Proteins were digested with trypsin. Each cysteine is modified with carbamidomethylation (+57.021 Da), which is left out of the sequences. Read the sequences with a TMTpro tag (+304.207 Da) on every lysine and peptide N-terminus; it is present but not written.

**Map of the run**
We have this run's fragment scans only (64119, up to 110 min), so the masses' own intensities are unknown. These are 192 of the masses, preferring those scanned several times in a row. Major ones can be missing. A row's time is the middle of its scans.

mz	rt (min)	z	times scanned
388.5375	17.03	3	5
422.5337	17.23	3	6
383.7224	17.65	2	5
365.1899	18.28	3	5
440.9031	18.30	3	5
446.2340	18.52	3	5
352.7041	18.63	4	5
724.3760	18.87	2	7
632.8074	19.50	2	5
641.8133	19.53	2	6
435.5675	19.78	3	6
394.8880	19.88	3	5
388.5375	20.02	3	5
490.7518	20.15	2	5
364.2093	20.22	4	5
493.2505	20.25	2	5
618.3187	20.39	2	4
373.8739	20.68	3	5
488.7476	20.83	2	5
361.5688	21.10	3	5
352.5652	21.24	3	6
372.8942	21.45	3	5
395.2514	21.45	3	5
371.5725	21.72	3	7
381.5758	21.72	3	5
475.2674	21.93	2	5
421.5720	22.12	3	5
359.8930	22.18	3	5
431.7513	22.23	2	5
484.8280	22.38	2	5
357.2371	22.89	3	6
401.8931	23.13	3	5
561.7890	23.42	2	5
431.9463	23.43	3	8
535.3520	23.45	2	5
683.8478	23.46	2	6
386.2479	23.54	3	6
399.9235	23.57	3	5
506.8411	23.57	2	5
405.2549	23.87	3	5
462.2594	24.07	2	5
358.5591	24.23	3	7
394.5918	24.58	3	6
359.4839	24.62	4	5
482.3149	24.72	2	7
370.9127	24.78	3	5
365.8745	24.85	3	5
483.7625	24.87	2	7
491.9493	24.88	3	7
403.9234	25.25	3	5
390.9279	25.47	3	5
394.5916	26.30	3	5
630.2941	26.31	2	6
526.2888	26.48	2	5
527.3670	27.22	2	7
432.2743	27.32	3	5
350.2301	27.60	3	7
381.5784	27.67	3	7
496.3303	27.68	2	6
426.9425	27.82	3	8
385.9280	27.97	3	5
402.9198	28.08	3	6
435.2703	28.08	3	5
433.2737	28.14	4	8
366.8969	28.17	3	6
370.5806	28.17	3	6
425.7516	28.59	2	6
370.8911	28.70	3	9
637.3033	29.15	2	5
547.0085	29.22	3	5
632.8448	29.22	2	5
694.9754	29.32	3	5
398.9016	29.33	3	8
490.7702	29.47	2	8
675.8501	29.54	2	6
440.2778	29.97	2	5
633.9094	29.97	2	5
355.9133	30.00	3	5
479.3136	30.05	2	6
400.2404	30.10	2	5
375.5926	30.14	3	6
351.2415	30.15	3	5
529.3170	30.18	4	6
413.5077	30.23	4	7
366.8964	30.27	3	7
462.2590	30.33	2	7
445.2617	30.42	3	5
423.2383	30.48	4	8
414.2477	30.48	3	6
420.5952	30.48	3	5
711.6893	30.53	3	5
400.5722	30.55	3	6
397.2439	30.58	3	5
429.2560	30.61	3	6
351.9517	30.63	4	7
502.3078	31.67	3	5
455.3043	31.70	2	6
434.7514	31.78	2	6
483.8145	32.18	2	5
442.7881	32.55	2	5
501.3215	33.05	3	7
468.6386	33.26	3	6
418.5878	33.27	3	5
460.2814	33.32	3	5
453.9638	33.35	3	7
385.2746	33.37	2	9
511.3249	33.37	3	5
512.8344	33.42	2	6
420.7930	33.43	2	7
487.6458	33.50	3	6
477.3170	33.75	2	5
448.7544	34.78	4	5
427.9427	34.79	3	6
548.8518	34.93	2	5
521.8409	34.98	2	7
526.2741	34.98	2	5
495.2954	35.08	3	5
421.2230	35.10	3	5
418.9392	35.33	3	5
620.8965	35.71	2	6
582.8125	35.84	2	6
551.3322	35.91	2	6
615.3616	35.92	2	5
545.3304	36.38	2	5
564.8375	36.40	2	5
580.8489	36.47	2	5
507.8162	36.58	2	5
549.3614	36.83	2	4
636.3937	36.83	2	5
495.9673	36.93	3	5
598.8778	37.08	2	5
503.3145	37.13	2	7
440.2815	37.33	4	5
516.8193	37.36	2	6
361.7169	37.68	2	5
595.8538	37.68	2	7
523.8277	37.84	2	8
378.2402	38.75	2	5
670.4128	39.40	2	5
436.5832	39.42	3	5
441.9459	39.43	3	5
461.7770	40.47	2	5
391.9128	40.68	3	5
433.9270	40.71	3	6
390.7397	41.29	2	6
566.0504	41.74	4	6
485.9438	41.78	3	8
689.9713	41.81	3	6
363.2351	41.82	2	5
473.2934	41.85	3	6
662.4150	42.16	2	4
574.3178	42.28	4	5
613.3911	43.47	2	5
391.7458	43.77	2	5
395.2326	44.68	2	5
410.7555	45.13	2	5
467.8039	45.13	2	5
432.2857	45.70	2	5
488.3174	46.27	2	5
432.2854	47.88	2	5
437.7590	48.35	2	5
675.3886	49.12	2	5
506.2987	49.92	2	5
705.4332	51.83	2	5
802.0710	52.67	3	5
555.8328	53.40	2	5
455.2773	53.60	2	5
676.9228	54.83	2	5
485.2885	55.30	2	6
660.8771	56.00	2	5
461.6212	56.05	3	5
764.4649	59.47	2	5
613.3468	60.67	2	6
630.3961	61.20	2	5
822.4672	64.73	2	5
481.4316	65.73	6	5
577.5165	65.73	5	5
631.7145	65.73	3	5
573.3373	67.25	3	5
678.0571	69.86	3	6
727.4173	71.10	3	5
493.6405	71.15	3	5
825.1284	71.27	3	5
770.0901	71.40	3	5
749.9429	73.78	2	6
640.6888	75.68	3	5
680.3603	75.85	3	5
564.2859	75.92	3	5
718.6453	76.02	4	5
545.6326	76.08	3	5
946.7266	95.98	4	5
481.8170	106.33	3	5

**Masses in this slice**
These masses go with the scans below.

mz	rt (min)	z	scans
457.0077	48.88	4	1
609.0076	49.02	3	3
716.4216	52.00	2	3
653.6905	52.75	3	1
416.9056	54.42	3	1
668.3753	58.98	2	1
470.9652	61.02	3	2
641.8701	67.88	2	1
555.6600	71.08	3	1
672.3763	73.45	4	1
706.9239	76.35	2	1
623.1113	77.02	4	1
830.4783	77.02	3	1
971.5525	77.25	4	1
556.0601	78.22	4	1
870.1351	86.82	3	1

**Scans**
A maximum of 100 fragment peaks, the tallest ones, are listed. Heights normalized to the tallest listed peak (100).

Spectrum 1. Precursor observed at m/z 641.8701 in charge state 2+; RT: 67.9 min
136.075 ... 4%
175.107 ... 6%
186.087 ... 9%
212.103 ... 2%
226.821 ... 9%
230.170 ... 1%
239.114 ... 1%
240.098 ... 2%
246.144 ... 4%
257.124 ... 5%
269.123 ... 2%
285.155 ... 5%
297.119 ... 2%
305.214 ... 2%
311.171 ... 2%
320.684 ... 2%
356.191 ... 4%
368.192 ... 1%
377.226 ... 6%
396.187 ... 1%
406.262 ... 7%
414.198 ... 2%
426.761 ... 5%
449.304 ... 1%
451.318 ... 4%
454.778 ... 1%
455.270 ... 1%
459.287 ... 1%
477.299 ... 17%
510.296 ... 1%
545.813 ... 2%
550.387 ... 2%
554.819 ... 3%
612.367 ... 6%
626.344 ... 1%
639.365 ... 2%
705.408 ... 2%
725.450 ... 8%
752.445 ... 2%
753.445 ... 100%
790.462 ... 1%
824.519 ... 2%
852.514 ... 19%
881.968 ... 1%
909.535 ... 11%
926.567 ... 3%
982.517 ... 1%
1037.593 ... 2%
Assigned peaks:
ion	m/z
y2 +GV	175.107
y3 +A	246.144
b1 +T	406.262
b2 +A	477.299
b4 +YL	753.445
b5 +V	852.514
b6 +G	909.535
b7 +Q	1037.593
y4-H2O	356.191
y5-NH3	414.198
y7-NH3	626.344
b2-H2O	459.287
a2	449.304
a3	612.367
a4	725.450
a5	824.519
int. GQ	186.087
int. GQA	257.124
int. VGQ	285.155
immonium Y	136.075
cleaved tag	305.214
Ranked matches: {"TAYLVGQAGV": "almost certain, 99%"}

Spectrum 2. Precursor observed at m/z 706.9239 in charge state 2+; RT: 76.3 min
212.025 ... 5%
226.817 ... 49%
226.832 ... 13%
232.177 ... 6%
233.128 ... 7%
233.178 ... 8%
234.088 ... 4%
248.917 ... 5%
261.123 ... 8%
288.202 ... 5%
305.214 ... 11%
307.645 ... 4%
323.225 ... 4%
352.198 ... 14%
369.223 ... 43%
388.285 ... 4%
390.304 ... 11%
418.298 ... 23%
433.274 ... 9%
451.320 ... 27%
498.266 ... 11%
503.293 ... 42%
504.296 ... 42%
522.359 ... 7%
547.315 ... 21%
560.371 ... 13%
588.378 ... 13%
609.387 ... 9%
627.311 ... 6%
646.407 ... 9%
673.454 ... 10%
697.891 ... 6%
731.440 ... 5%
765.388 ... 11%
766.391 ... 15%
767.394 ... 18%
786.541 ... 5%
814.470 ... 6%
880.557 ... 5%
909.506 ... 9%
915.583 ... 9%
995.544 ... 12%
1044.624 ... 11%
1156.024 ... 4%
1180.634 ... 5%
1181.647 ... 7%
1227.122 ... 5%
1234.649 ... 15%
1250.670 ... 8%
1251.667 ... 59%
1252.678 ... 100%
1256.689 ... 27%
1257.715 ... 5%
Assigned peaks:
ion	m/z
y3 +PPR	369.223
y4 +E	498.266
y5 +E	627.311
y9	995.544
b1 +I	418.298
b3 +AA	560.371
b4 +I	673.454
b5 +L	786.541
b6 +E	915.583
b7 +E	1044.624
y3-NH3	352.198
a1	390.304
cleaved tag	305.214
Ranked matches: {"IAAILEEPPR": "highly likely, 95%"}

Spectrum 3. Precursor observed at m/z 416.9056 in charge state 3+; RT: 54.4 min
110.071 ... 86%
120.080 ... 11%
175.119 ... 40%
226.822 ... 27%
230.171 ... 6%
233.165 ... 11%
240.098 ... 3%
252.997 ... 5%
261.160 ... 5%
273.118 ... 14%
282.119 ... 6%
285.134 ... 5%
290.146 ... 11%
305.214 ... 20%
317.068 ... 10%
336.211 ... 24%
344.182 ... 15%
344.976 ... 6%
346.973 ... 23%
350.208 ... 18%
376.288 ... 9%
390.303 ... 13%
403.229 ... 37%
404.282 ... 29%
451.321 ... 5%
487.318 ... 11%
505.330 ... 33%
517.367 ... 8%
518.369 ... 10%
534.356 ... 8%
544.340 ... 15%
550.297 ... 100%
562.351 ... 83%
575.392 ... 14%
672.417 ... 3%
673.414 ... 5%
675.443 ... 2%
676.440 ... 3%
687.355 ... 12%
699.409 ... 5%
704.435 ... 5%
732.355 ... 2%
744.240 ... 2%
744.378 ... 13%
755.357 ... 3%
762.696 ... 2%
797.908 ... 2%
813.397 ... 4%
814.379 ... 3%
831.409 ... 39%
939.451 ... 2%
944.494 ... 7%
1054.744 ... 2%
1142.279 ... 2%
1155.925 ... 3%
Assigned peaks:
ion	m/z
y1 +R	175.119
y2 +D	290.146
y3 +L	403.229
y4 +F	550.297
y5 +H	687.355
y5(2+)	344.182
y6 +G	744.378
y7 +S	831.409
b2 +LS	505.330
b3 +G	562.351
b4 +H	699.409
b4(2+)	350.208
y2-NH3	273.118
y7-H2O	813.397
y7-NH3	814.379
b2-H2O	487.318
b3-H2O	544.340
a1	390.303
a3	534.356
int. FL-CO	233.165
int. FL	261.160
int. SGH	282.119
int. HF	285.134
immonium H	110.071
immonium F	120.080
cleaved tag	305.214
Ranked matches: {"LSGHFLDR": "almost certain, 99%"}

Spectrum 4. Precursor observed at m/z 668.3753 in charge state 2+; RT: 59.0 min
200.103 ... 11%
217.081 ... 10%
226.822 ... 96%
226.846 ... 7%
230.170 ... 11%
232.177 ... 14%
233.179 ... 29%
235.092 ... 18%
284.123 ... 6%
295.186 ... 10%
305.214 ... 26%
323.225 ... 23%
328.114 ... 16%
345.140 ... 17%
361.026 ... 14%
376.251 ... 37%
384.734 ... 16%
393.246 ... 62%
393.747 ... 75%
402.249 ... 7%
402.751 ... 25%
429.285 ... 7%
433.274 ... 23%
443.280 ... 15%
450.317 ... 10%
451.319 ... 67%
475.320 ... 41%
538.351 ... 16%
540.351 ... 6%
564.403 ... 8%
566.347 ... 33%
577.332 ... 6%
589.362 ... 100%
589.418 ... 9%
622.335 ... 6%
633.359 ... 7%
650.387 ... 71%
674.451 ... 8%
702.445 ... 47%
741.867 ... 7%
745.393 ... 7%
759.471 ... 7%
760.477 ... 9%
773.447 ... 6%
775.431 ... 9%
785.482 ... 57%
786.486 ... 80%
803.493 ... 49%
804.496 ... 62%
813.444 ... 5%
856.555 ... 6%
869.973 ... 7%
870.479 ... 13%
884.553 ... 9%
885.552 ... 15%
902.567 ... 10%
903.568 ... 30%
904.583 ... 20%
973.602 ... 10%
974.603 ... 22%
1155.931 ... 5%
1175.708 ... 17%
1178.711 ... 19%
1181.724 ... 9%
Assigned peaks:
ion	m/z
y2 +TD	235.092
b1 +A	376.251
b2 +V	475.320
b3 +N	589.362
b4 +L	702.445
b5 +T	803.493
b6 +V	902.567
b7 +A	973.602
y2-H2O	217.081
y3-H2O	345.140
b5-H2O	785.482
b6-H2O	884.553
a4	674.451
cleaved tag	305.214
Ranked matches: {"AVNLTVAQTD": "almost certain, 99%"}

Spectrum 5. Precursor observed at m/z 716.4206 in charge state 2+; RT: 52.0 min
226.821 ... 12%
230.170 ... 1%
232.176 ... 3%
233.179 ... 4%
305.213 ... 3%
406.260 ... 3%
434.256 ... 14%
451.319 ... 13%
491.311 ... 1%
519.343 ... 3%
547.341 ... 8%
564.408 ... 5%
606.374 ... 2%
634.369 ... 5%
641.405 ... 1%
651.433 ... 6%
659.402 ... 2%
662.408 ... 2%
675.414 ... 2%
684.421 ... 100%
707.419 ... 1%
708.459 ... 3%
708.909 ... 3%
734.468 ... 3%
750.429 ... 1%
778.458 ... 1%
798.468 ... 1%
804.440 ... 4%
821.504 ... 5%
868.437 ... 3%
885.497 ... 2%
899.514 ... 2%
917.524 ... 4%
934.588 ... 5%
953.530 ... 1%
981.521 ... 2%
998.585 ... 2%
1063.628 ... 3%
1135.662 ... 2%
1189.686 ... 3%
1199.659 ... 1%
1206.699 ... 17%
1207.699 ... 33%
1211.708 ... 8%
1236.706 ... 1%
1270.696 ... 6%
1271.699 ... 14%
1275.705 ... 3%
Assigned peaks:
ion	m/z
y1 +K	451.319
y2 +I	564.408
y3 +S	651.433
y4 +M[Oxidation]	798.468
y5 +S	885.497
y6 +I	998.585
b1 +E	434.256
b2 +I	547.341
b3 +S	634.369
b5 +M[Oxidation]S	868.437
b6 +I	981.521
y4-CH4SO	734.468
y5-CH4SO	821.504
y6-CH4SO	934.588
b5-CH4SO	804.440
b6-CH4SO	917.524
a1	406.260
a2	519.343
a3	606.374
a6	953.530
precursor-CH4SO(2+)	684.421
precursor-H2O(2+)	707.419
cleaved tag	305.213
Ranked matches: {"EISM[Oxidation]SIK": "almost certain, 99%"}

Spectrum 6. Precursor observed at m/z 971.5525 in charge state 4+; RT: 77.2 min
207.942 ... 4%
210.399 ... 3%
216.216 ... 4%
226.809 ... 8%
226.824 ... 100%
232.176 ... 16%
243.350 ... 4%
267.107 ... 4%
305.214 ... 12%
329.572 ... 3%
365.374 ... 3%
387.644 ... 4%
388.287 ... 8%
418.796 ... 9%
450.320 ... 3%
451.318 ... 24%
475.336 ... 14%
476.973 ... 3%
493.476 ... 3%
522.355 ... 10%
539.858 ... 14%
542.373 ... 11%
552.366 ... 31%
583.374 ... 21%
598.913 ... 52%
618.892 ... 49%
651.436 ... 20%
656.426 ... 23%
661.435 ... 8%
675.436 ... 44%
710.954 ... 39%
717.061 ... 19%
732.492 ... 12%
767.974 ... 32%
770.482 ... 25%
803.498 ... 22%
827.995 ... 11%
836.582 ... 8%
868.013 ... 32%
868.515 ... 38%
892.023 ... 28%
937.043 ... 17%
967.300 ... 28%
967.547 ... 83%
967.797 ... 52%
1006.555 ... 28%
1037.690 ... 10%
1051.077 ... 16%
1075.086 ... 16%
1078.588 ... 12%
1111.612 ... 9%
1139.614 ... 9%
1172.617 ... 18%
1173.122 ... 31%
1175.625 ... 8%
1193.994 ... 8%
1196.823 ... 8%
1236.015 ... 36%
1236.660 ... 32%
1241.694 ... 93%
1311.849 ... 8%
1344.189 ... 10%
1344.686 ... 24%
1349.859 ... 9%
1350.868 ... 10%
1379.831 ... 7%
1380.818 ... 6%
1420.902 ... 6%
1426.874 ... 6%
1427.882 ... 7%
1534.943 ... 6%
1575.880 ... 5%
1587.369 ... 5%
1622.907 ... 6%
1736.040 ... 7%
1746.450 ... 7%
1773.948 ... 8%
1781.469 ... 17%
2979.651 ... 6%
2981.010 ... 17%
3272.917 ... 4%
Assigned peaks:
ion	m/z
y1 +K	451.318
y2 +T	552.366
y3 +V	651.436
y4(2+) +K	542.373
y5 +L	1196.823
y5(2+)	598.913
y6 +D	1311.849
y6(2+)	656.426
y7 +D	1426.874
y8(2+) +I	770.482
y9(2+) +D	827.995
y11(2+) +GA	892.023
y13(2+) +ND	1006.555
y14(2+) +H	1075.086
y14(3+)	717.061
y15(2+) +E	1139.614
b2 +KV	836.582
b2(2+)	418.796
b3(2+) +L	475.336
b4(2+) +E	539.858
b5(2+) +S	583.374
b6(2+) +A	618.892
b7 +I	1349.859
b7(2+)	675.436
b8 +A	1420.902
b8(2+)	710.954
b9 +N	1534.943
b9(2+)	767.974
b10(2+) +A	803.498
b11(2+) +E	868.013
b14(2+) +HND	1051.077
b17(2+) +GAD	1172.617
b20(2+) +IDD	1344.189
precursor-NH3(4+)	967.300
int. EH	267.107
cleaved tag	305.214
b11(2+) iso1	868.515
precursor-NH3(4+) iso1	967.547
precursor-NH3(4+) iso2	967.797
b17(2+) iso1	1173.122
b20(2+) iso1	1344.686
b7 iso1	1350.868
y7 iso1	1427.882
Ranked matches: {"KVLESAIANAEHNDGADIDDLKVTK": "almost certain, 99%"}

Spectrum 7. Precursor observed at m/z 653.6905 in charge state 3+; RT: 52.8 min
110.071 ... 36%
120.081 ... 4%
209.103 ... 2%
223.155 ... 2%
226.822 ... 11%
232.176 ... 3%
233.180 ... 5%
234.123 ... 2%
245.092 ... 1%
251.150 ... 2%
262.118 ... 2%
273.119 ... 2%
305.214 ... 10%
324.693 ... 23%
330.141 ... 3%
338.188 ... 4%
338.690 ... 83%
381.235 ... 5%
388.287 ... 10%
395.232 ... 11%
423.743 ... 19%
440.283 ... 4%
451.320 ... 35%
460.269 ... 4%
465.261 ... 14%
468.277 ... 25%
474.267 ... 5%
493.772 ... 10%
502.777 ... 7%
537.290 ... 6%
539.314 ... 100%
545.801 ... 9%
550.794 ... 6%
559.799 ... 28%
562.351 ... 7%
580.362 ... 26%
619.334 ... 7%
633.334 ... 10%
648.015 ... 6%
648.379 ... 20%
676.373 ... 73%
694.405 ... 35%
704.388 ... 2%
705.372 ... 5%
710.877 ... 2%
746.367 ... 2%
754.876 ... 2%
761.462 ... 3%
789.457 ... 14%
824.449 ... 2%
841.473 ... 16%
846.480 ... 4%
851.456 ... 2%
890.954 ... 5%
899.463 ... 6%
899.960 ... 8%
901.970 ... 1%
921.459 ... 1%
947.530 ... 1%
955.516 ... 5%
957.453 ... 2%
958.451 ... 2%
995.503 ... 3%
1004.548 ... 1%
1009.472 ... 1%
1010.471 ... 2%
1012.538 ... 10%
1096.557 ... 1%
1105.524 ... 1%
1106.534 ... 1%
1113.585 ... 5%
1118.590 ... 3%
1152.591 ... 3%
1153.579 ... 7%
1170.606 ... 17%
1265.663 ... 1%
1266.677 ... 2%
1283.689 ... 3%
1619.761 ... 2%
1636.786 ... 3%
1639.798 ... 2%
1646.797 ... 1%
Assigned peaks:
ion	m/z
y1 +K	451.320
y2 +E	580.362
y3 +N	694.405
y4 +F	841.473
y5 +N	955.516
y6 +G	1012.538
y7 +T	1113.585
y8 +G	1170.606
y9 +I	1283.689
y10(2+) +H	710.877
b1 +Y	468.277
b2 +A	539.314
b3 +H	676.373
b3(2+)	338.690
b4 +I	789.457
b4(2+)	395.232
b5 +G	846.480
b5(2+)	423.743
b6 +T	947.530
b6(2+)	474.267
b7 +G	1004.548
b7(2+)	502.777
b8 +N	1118.590
b8(2+)	559.799
b9 +F	1265.663
b9(2+)	633.334
b11(2+) +NE	754.876
y2-H2O	562.351
y4-NH3	824.449
y6-NH3	995.503
y7-NH3	1096.557
y8-H2O	1152.591
y8-NH3	1153.579
b6-H2O(2+)	465.261
b7-H2O(2+)	493.772
b8-H2O(2+)	550.794
b11-NH3(2+)	746.367
a1	440.283
a3	648.379
a4	761.462
precursor-NH3(3+)	648.015
int. AH	209.103
int. HI-CO	223.155
int. NF-CO	234.123
int. HI	251.150
int. NF	262.118
int. TGN	273.119
int. GTGN	330.141
immonium H	110.071
immonium F	120.081
cleaved tag	305.214
b9 iso1	1266.677
Ranked matches: {"YAHIGTGNFNEK": "almost certain, 99%"}

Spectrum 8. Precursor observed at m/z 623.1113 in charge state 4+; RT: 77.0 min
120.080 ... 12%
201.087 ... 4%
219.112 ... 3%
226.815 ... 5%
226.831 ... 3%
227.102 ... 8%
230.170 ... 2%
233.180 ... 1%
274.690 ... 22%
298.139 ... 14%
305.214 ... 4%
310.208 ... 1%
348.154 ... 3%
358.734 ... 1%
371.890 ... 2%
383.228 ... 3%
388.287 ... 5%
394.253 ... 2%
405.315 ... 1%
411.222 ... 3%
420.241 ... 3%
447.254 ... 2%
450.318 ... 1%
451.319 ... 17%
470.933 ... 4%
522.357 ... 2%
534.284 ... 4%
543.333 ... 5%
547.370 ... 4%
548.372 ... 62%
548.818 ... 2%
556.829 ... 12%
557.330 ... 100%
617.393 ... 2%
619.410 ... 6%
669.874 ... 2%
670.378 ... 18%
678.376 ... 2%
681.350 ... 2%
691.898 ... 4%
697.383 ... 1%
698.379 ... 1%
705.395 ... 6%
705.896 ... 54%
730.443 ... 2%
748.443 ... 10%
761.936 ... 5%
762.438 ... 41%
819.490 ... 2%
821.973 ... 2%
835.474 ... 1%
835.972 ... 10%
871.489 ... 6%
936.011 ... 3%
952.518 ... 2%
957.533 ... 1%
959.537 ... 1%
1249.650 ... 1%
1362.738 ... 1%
Assigned peaks:
ion	m/z
y1 +K	451.319
y2 +P	548.372
y2(2+)	274.690
y3 +A	619.410
y3(2+)	310.208
y5 +AE	819.490
b1 +D	420.241
b2 +N	534.284
b3 +F	681.350
b4(2+) +K	557.330
b6(2+) +PE	670.378
b7(2+) +A	705.896
b8(2+) +I	762.438
b9(2+) +F	835.972
b10(2+) +A	871.489
b11(2+) +E	936.011
y4-H2O	730.443
b4-NH3(2+)	548.818
b7-NH3(2+)	697.383
int. EA	201.087
int. FA	219.112
int. PE	227.102
int. PEA	298.139
int. FAE	348.154
int. PEAI	411.222
immonium F	120.080
cleaved tag	305.214
Ranked matches: {"DNFKPEAIFAEAPK": "almost certain, 99%"}

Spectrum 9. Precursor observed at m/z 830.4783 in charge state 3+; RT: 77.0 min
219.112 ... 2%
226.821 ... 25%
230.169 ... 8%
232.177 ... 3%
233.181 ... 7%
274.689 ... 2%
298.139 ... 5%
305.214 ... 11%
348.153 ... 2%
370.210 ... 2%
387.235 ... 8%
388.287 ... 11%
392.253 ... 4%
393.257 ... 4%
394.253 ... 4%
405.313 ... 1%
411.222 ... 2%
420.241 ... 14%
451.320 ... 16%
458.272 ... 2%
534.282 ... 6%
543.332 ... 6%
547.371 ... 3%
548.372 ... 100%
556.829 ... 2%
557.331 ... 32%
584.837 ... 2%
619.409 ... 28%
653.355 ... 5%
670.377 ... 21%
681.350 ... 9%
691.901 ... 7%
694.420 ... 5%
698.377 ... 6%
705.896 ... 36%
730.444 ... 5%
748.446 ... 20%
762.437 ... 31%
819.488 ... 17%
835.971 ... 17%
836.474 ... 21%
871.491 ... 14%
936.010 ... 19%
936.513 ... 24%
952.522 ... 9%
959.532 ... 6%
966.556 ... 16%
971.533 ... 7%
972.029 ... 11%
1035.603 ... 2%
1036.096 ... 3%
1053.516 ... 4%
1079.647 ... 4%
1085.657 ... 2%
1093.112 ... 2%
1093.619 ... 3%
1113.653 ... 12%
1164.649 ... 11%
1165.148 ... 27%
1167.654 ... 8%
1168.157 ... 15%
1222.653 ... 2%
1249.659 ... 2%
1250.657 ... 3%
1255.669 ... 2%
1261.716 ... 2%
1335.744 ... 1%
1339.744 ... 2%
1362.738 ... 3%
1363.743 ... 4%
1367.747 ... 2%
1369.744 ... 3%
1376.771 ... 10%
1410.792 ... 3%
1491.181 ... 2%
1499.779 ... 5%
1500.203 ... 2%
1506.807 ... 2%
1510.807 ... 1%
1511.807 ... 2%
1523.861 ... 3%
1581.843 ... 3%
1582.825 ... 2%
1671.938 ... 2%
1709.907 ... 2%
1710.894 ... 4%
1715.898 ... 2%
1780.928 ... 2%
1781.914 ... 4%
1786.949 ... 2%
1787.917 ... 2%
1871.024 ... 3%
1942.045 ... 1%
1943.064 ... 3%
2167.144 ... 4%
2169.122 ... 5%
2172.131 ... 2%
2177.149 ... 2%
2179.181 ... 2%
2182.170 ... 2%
Same neutral mass as scan 8, in a different charge state and at about the same time. Recurring here: that scan's b9(2+), b10(2+), b11(2+), y1, y2, y2(2+), y3 and y5.
Assigned peaks:
ion	m/z
y1 +K	451.320
y2 +P	548.372
y2(2+)	274.689
y3 +A	619.409
y4 +E	748.446
y5 +A	819.488
y6 +F	966.556
y7 +I	1079.647
y10 +PEA	1376.771
y13(2+) +NFK	1035.603
b1 +D	420.241
b2 +N	534.282
b3 +F	681.350
b4 +K	1113.653
b4(2+)	557.331
b6 +PE	1339.744
b6(2+)	670.377
b7 +A	1410.792
b7(2+)	705.896
b8 +I	1523.861
b8(2+)	762.437
b9(2+) +F	835.971
b10(2+) +A	871.491
b11 +E	1871.024
b11(2+)	936.010
b12 +A	1942.045
b12(2+)	971.533
y4-H2O	730.444
y9-H2O	1261.716
a3	653.355
a4	1085.657
int. FA	219.112
int. PEA	298.139
int. FAE	348.153
int. PEAI	411.222
int. NFK	694.420
cleaved tag	305.214
b9(2+) iso1	836.474
b11(2+) iso1	936.513
b12(2+) iso1	972.029
y13(2+) iso1	1036.096
Ranked matches: {"DNFKPEAIFAEAPK": "almost certain, 99%"}

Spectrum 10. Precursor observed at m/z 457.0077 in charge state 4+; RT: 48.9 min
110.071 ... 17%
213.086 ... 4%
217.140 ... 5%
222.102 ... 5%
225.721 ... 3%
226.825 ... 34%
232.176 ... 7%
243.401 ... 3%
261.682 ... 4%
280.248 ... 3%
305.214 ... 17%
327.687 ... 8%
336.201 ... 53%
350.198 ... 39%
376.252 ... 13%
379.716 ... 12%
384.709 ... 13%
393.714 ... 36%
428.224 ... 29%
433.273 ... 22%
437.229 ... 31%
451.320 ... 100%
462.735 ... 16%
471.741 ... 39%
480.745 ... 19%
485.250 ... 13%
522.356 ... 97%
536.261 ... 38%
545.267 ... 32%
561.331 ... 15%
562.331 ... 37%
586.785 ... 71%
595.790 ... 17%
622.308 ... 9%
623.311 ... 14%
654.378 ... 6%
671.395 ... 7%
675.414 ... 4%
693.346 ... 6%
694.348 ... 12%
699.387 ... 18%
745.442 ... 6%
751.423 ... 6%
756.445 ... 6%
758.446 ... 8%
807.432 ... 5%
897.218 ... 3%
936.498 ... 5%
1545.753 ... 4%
Assigned peaks:
ion	m/z
y1 +K	451.320
y2 +A	522.356
y2(2+)	261.682
y5(2+) +ETI	433.273
b1 +A	376.252
b2 +W	562.331
b3 +H	699.387
b3(2+)	350.198
b4(2+) +S	393.714
b5(2+) +S	437.229
b6(2+) +S	480.745
b7(2+) +E	545.267
b8(2+) +T	595.790
b4-H2O(2+)	384.709
b5-H2O(2+)	428.224
b6-H2O(2+)	471.741
b7-H2O(2+)	536.261
b8-H2O(2+)	586.785
a3	671.395
immonium H	110.071
cleaved tag	305.214
Ranked matches: {"AWHSSSETIAK": "almost certain, 99%"}

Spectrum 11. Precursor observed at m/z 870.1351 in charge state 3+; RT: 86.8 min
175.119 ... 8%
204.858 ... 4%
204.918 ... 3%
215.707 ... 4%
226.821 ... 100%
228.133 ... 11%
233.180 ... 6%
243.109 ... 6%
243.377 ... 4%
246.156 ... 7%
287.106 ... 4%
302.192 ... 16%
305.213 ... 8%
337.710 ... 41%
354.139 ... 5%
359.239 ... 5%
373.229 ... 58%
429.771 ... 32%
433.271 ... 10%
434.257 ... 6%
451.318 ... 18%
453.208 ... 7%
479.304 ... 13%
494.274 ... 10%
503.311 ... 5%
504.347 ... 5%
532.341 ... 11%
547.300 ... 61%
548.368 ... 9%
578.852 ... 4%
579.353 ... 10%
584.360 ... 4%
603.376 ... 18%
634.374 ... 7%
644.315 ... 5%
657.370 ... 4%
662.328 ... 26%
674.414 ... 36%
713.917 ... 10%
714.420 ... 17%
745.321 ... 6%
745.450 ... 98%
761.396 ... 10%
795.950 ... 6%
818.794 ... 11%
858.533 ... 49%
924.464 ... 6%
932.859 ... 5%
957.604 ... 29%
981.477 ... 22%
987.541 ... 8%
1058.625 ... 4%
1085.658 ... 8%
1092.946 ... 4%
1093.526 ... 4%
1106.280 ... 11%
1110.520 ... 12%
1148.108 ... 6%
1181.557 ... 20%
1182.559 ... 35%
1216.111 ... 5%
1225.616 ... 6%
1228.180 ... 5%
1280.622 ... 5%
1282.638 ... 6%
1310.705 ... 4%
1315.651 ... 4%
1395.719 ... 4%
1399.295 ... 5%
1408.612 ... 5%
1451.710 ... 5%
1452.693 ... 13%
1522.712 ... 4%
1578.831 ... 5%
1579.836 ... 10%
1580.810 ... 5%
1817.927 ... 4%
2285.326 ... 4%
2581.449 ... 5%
Assigned peaks:
ion	m/z
y1 +R	175.119
y2 +A	246.156
y3 +L	359.239
y5 +GM	547.300
y6 +N[Deamidated]	662.328
y7 +V	761.396
y8 +Y	924.464
y9 +G	981.477
y10 +E	1110.520
y11 +A	1181.557
y12 +V	1280.622
y15 +AGN	1522.712
b1 +Q	433.271
b2 +V	532.341
b3 +A	603.376
b4 +A	674.414
b5 +A	745.450
b6 +L	858.533
b7 +V	957.604
b8 +Q	1085.658
a2	504.347
int. VQ	228.133
int. AGN	243.109
cleaved tag	305.213
y11 iso1	1182.559
Ranked matches: {"QVAAALVQAGNVAEGYVN[Deamidated]GMLAR via the M+1 peak": "highly likely, 90%"}

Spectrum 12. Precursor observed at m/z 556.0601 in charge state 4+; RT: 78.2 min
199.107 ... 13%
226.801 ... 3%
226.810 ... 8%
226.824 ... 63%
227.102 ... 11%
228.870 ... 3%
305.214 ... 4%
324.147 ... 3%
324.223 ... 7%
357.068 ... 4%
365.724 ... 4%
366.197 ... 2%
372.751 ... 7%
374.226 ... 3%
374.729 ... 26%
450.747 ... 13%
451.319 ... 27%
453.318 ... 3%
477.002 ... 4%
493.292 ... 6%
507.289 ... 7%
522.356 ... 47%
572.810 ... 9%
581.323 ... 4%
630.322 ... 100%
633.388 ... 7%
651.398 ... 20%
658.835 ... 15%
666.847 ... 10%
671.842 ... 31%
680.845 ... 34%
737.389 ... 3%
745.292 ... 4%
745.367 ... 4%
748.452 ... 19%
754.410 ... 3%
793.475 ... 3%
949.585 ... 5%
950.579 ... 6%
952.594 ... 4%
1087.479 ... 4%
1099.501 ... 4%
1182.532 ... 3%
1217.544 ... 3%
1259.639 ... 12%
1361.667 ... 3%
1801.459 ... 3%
Assigned peaks:
ion	m/z
y1 +K	451.319
y2 +A	522.356
y3 +E	651.398
y4 +P	748.452
y4(2+)	374.729
b4(2+)	450.747
b5(2+) +I	507.289
b6(2+) +M	572.810
b7 +D	1259.639
b7(2+)	630.322
b8(2+) +T	680.845
b9(2+) +I	737.389
y3-H2O	633.388
y4-H2O(2+)	365.724
b8-H2O(2+)	671.842
int. PE-CO	199.107
int. PE	227.102
cleaved tag	305.214
Ranked matches: {"RFYEIMDTIPEAK": "almost certain, 99%"}

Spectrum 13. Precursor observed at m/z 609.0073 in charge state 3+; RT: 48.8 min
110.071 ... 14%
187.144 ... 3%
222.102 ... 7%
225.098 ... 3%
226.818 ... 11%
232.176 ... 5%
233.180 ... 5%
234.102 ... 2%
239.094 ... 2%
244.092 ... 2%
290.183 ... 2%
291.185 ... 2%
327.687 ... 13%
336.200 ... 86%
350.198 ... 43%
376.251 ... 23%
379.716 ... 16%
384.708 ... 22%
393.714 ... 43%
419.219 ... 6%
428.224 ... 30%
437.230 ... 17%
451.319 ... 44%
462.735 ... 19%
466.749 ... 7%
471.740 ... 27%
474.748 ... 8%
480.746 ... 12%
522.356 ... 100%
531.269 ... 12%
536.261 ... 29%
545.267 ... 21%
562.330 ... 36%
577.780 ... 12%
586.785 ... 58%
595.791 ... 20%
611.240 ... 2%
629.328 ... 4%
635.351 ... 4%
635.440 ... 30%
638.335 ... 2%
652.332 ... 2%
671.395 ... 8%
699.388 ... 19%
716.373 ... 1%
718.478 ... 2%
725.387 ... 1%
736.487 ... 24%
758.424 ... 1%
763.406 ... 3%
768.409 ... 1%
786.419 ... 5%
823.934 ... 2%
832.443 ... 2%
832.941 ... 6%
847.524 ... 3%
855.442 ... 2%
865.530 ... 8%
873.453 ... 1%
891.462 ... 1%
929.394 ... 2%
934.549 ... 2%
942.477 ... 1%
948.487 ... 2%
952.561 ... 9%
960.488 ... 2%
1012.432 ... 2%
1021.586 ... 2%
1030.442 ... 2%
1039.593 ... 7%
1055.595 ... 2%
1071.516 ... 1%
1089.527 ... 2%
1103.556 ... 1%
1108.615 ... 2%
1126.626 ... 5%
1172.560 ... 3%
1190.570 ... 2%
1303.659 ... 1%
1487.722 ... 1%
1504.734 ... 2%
The same neutral mass as scan 10, at another charge and at about the same time. The peaks in common include that scan's b3(2+), b4(2+), b5(2+), b6(2+), b7(2+), b8(2+), y1 and y2.
Assigned peaks:
ion	m/z
y1 +K	451.319
y2 +A	522.356
y3 +I	635.440
y4 +T	736.487
y5 +E	865.530
y6 +S	952.561
y7 +S	1039.593
y8 +S	1126.626
y10(2+) +WH	725.387
b1 +A	376.251
b2 +W	562.330
b3 +H	699.388
b3(2+)	350.198
b4 +S	786.419
b4(2+)	393.714
b5 +S	873.453
b5(2+)	437.230
b6 +S	960.488
b6(2+)	480.746
b7 +E	1089.527
b7(2+)	545.267
b8 +T	1190.570
b8(2+)	595.791
b9 +I	1303.659
b9(2+)	652.332
y4-H2O	718.478
y5-H2O	847.524
y6-H2O	934.549
y7-H2O	1021.586
y8-H2O	1108.615
y10-H2O(2+)	716.373
b4-H2O	768.409
b4-H2O(2+)	384.708
b5-H2O	855.442
b5-H2O(2+)	428.224
b6-H2O	942.477
b6-H2O(2+)	471.740
b7-H2O	1071.516
b7-H2O(2+)	536.261
b8-H2O	1172.560
b8-H2O(2+)	586.785
a3	671.395
a4	758.424
int. HS	225.098
immonium H	110.071
Ranked matches: {"AWHSSSETIAK": "almost certain, 99%"}

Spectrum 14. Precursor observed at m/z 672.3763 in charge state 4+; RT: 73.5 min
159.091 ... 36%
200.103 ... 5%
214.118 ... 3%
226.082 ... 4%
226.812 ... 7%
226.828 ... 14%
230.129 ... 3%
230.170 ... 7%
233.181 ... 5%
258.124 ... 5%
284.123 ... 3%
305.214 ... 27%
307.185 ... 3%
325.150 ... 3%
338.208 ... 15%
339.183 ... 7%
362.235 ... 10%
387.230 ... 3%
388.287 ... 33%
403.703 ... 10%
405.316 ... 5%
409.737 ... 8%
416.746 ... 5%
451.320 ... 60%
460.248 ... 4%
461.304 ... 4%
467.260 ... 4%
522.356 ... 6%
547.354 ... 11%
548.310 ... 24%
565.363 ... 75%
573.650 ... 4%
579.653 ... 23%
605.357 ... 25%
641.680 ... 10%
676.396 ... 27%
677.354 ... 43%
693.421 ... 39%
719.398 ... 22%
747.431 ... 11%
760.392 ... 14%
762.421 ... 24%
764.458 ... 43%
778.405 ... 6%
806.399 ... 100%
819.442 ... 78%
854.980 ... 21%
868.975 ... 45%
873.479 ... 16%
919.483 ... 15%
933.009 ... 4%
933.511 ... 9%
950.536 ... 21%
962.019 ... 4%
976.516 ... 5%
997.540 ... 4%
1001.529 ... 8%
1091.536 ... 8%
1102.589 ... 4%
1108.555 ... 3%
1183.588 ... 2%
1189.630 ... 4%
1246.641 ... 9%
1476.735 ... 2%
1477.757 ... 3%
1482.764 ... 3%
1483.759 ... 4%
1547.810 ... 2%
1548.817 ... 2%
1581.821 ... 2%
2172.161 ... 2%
Assigned peaks:
ion	m/z
y1 +K	451.320
y2 +N	565.363
y3 +Q	693.421
y4 +A	764.458
y5 +W	950.536
b1 +G	362.235
b2 +W	548.310
b3 +E	677.354
b4 +E	806.399
b5 +L	919.483
b7 +GD	1091.536
b8(2+) +K	762.421
b9(2+) +N	819.442
b10(2+) +V	868.975
b11(2+) +W	962.019
b12(2+) +A	997.540
y2-H2O	547.354
y3-NH3	676.396
y4-NH3	747.431
y5-NH3	933.511
y5-NH3(2+)	467.260
a4	778.405
int. AQ	200.103
int. NV	214.118
int. WA-CO	230.129
int. WA	258.124
int. GDK	605.357
int. GDKN	719.398
immonium W	159.091
cleaved tag	305.214
Ranked matches: {"GWEELGDKNVWAQNK": "almost certain, 99%"}

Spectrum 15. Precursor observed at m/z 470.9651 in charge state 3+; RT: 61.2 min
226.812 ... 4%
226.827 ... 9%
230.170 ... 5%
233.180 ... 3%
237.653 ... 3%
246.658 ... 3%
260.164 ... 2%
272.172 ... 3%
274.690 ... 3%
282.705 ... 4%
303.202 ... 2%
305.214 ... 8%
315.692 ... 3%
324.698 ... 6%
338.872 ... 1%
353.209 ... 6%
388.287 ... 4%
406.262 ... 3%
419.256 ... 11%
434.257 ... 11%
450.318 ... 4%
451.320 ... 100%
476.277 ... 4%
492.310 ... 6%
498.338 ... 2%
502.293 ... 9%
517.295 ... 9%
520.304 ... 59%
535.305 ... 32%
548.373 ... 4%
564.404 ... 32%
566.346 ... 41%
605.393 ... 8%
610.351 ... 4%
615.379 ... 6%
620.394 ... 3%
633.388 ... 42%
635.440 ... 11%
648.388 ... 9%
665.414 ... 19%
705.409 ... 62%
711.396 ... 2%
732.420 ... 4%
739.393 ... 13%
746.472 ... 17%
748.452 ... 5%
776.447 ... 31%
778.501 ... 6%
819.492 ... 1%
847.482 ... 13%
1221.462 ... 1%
Assigned peaks:
ion	m/z
y1 +K	451.320
y2 +L	564.404
y2(2+)	282.705
y3 +A	635.440
b1 +E	434.257
b2 +T	535.305
b3 +L	648.388
b4 +G	705.409
b5 +A	776.447
b6 +A	847.482
y5-NH3	746.472
b2-H2O	517.295
a1	406.262
a3	620.394
a5	748.452
a6	819.492
cleaved tag	305.214
Ranked matches: {"ETLGAALK": "almost certain, 99%"}

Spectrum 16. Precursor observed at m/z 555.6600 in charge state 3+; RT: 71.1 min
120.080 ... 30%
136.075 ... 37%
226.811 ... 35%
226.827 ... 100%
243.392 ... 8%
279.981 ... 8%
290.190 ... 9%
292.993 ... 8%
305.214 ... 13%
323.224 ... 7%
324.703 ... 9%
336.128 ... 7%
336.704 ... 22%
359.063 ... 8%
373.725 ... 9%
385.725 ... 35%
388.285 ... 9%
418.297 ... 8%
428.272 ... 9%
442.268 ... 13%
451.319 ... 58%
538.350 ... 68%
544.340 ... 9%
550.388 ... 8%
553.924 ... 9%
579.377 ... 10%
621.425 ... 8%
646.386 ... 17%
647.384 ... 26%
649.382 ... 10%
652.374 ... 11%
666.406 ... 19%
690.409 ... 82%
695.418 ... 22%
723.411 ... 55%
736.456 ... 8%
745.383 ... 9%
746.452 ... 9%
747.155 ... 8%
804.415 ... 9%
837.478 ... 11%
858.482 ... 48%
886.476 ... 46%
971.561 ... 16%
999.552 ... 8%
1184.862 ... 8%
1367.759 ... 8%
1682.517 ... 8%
Assigned peaks: none
Ranked matches: unidentified

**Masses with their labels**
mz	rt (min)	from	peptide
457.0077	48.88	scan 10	AWHSSSETIAK
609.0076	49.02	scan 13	AWHSSSETIAK
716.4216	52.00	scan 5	EISM[Oxidation]SIK
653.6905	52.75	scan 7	YAHIGTGNFNEK
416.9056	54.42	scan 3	LSGHFLDR
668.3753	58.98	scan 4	AVNLTVAQTD
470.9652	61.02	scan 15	ETLGAALK
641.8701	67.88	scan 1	TAYLVGQAGV
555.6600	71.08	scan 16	unassigned
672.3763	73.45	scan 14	GWEELGDKNVWAQNK
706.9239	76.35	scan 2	IAAILEEPPR
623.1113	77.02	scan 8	DNFKPEAIFAEAPK
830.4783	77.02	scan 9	DNFKPEAIFAEAPK
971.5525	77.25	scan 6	KVLESAIANAEHNDGADIDDLKVTK
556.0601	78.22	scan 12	RFYEIMDTIPEAK
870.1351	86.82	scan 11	QVAAALVQAGNVAEGYVN[Deamidated]GMLAR via the M+1 peak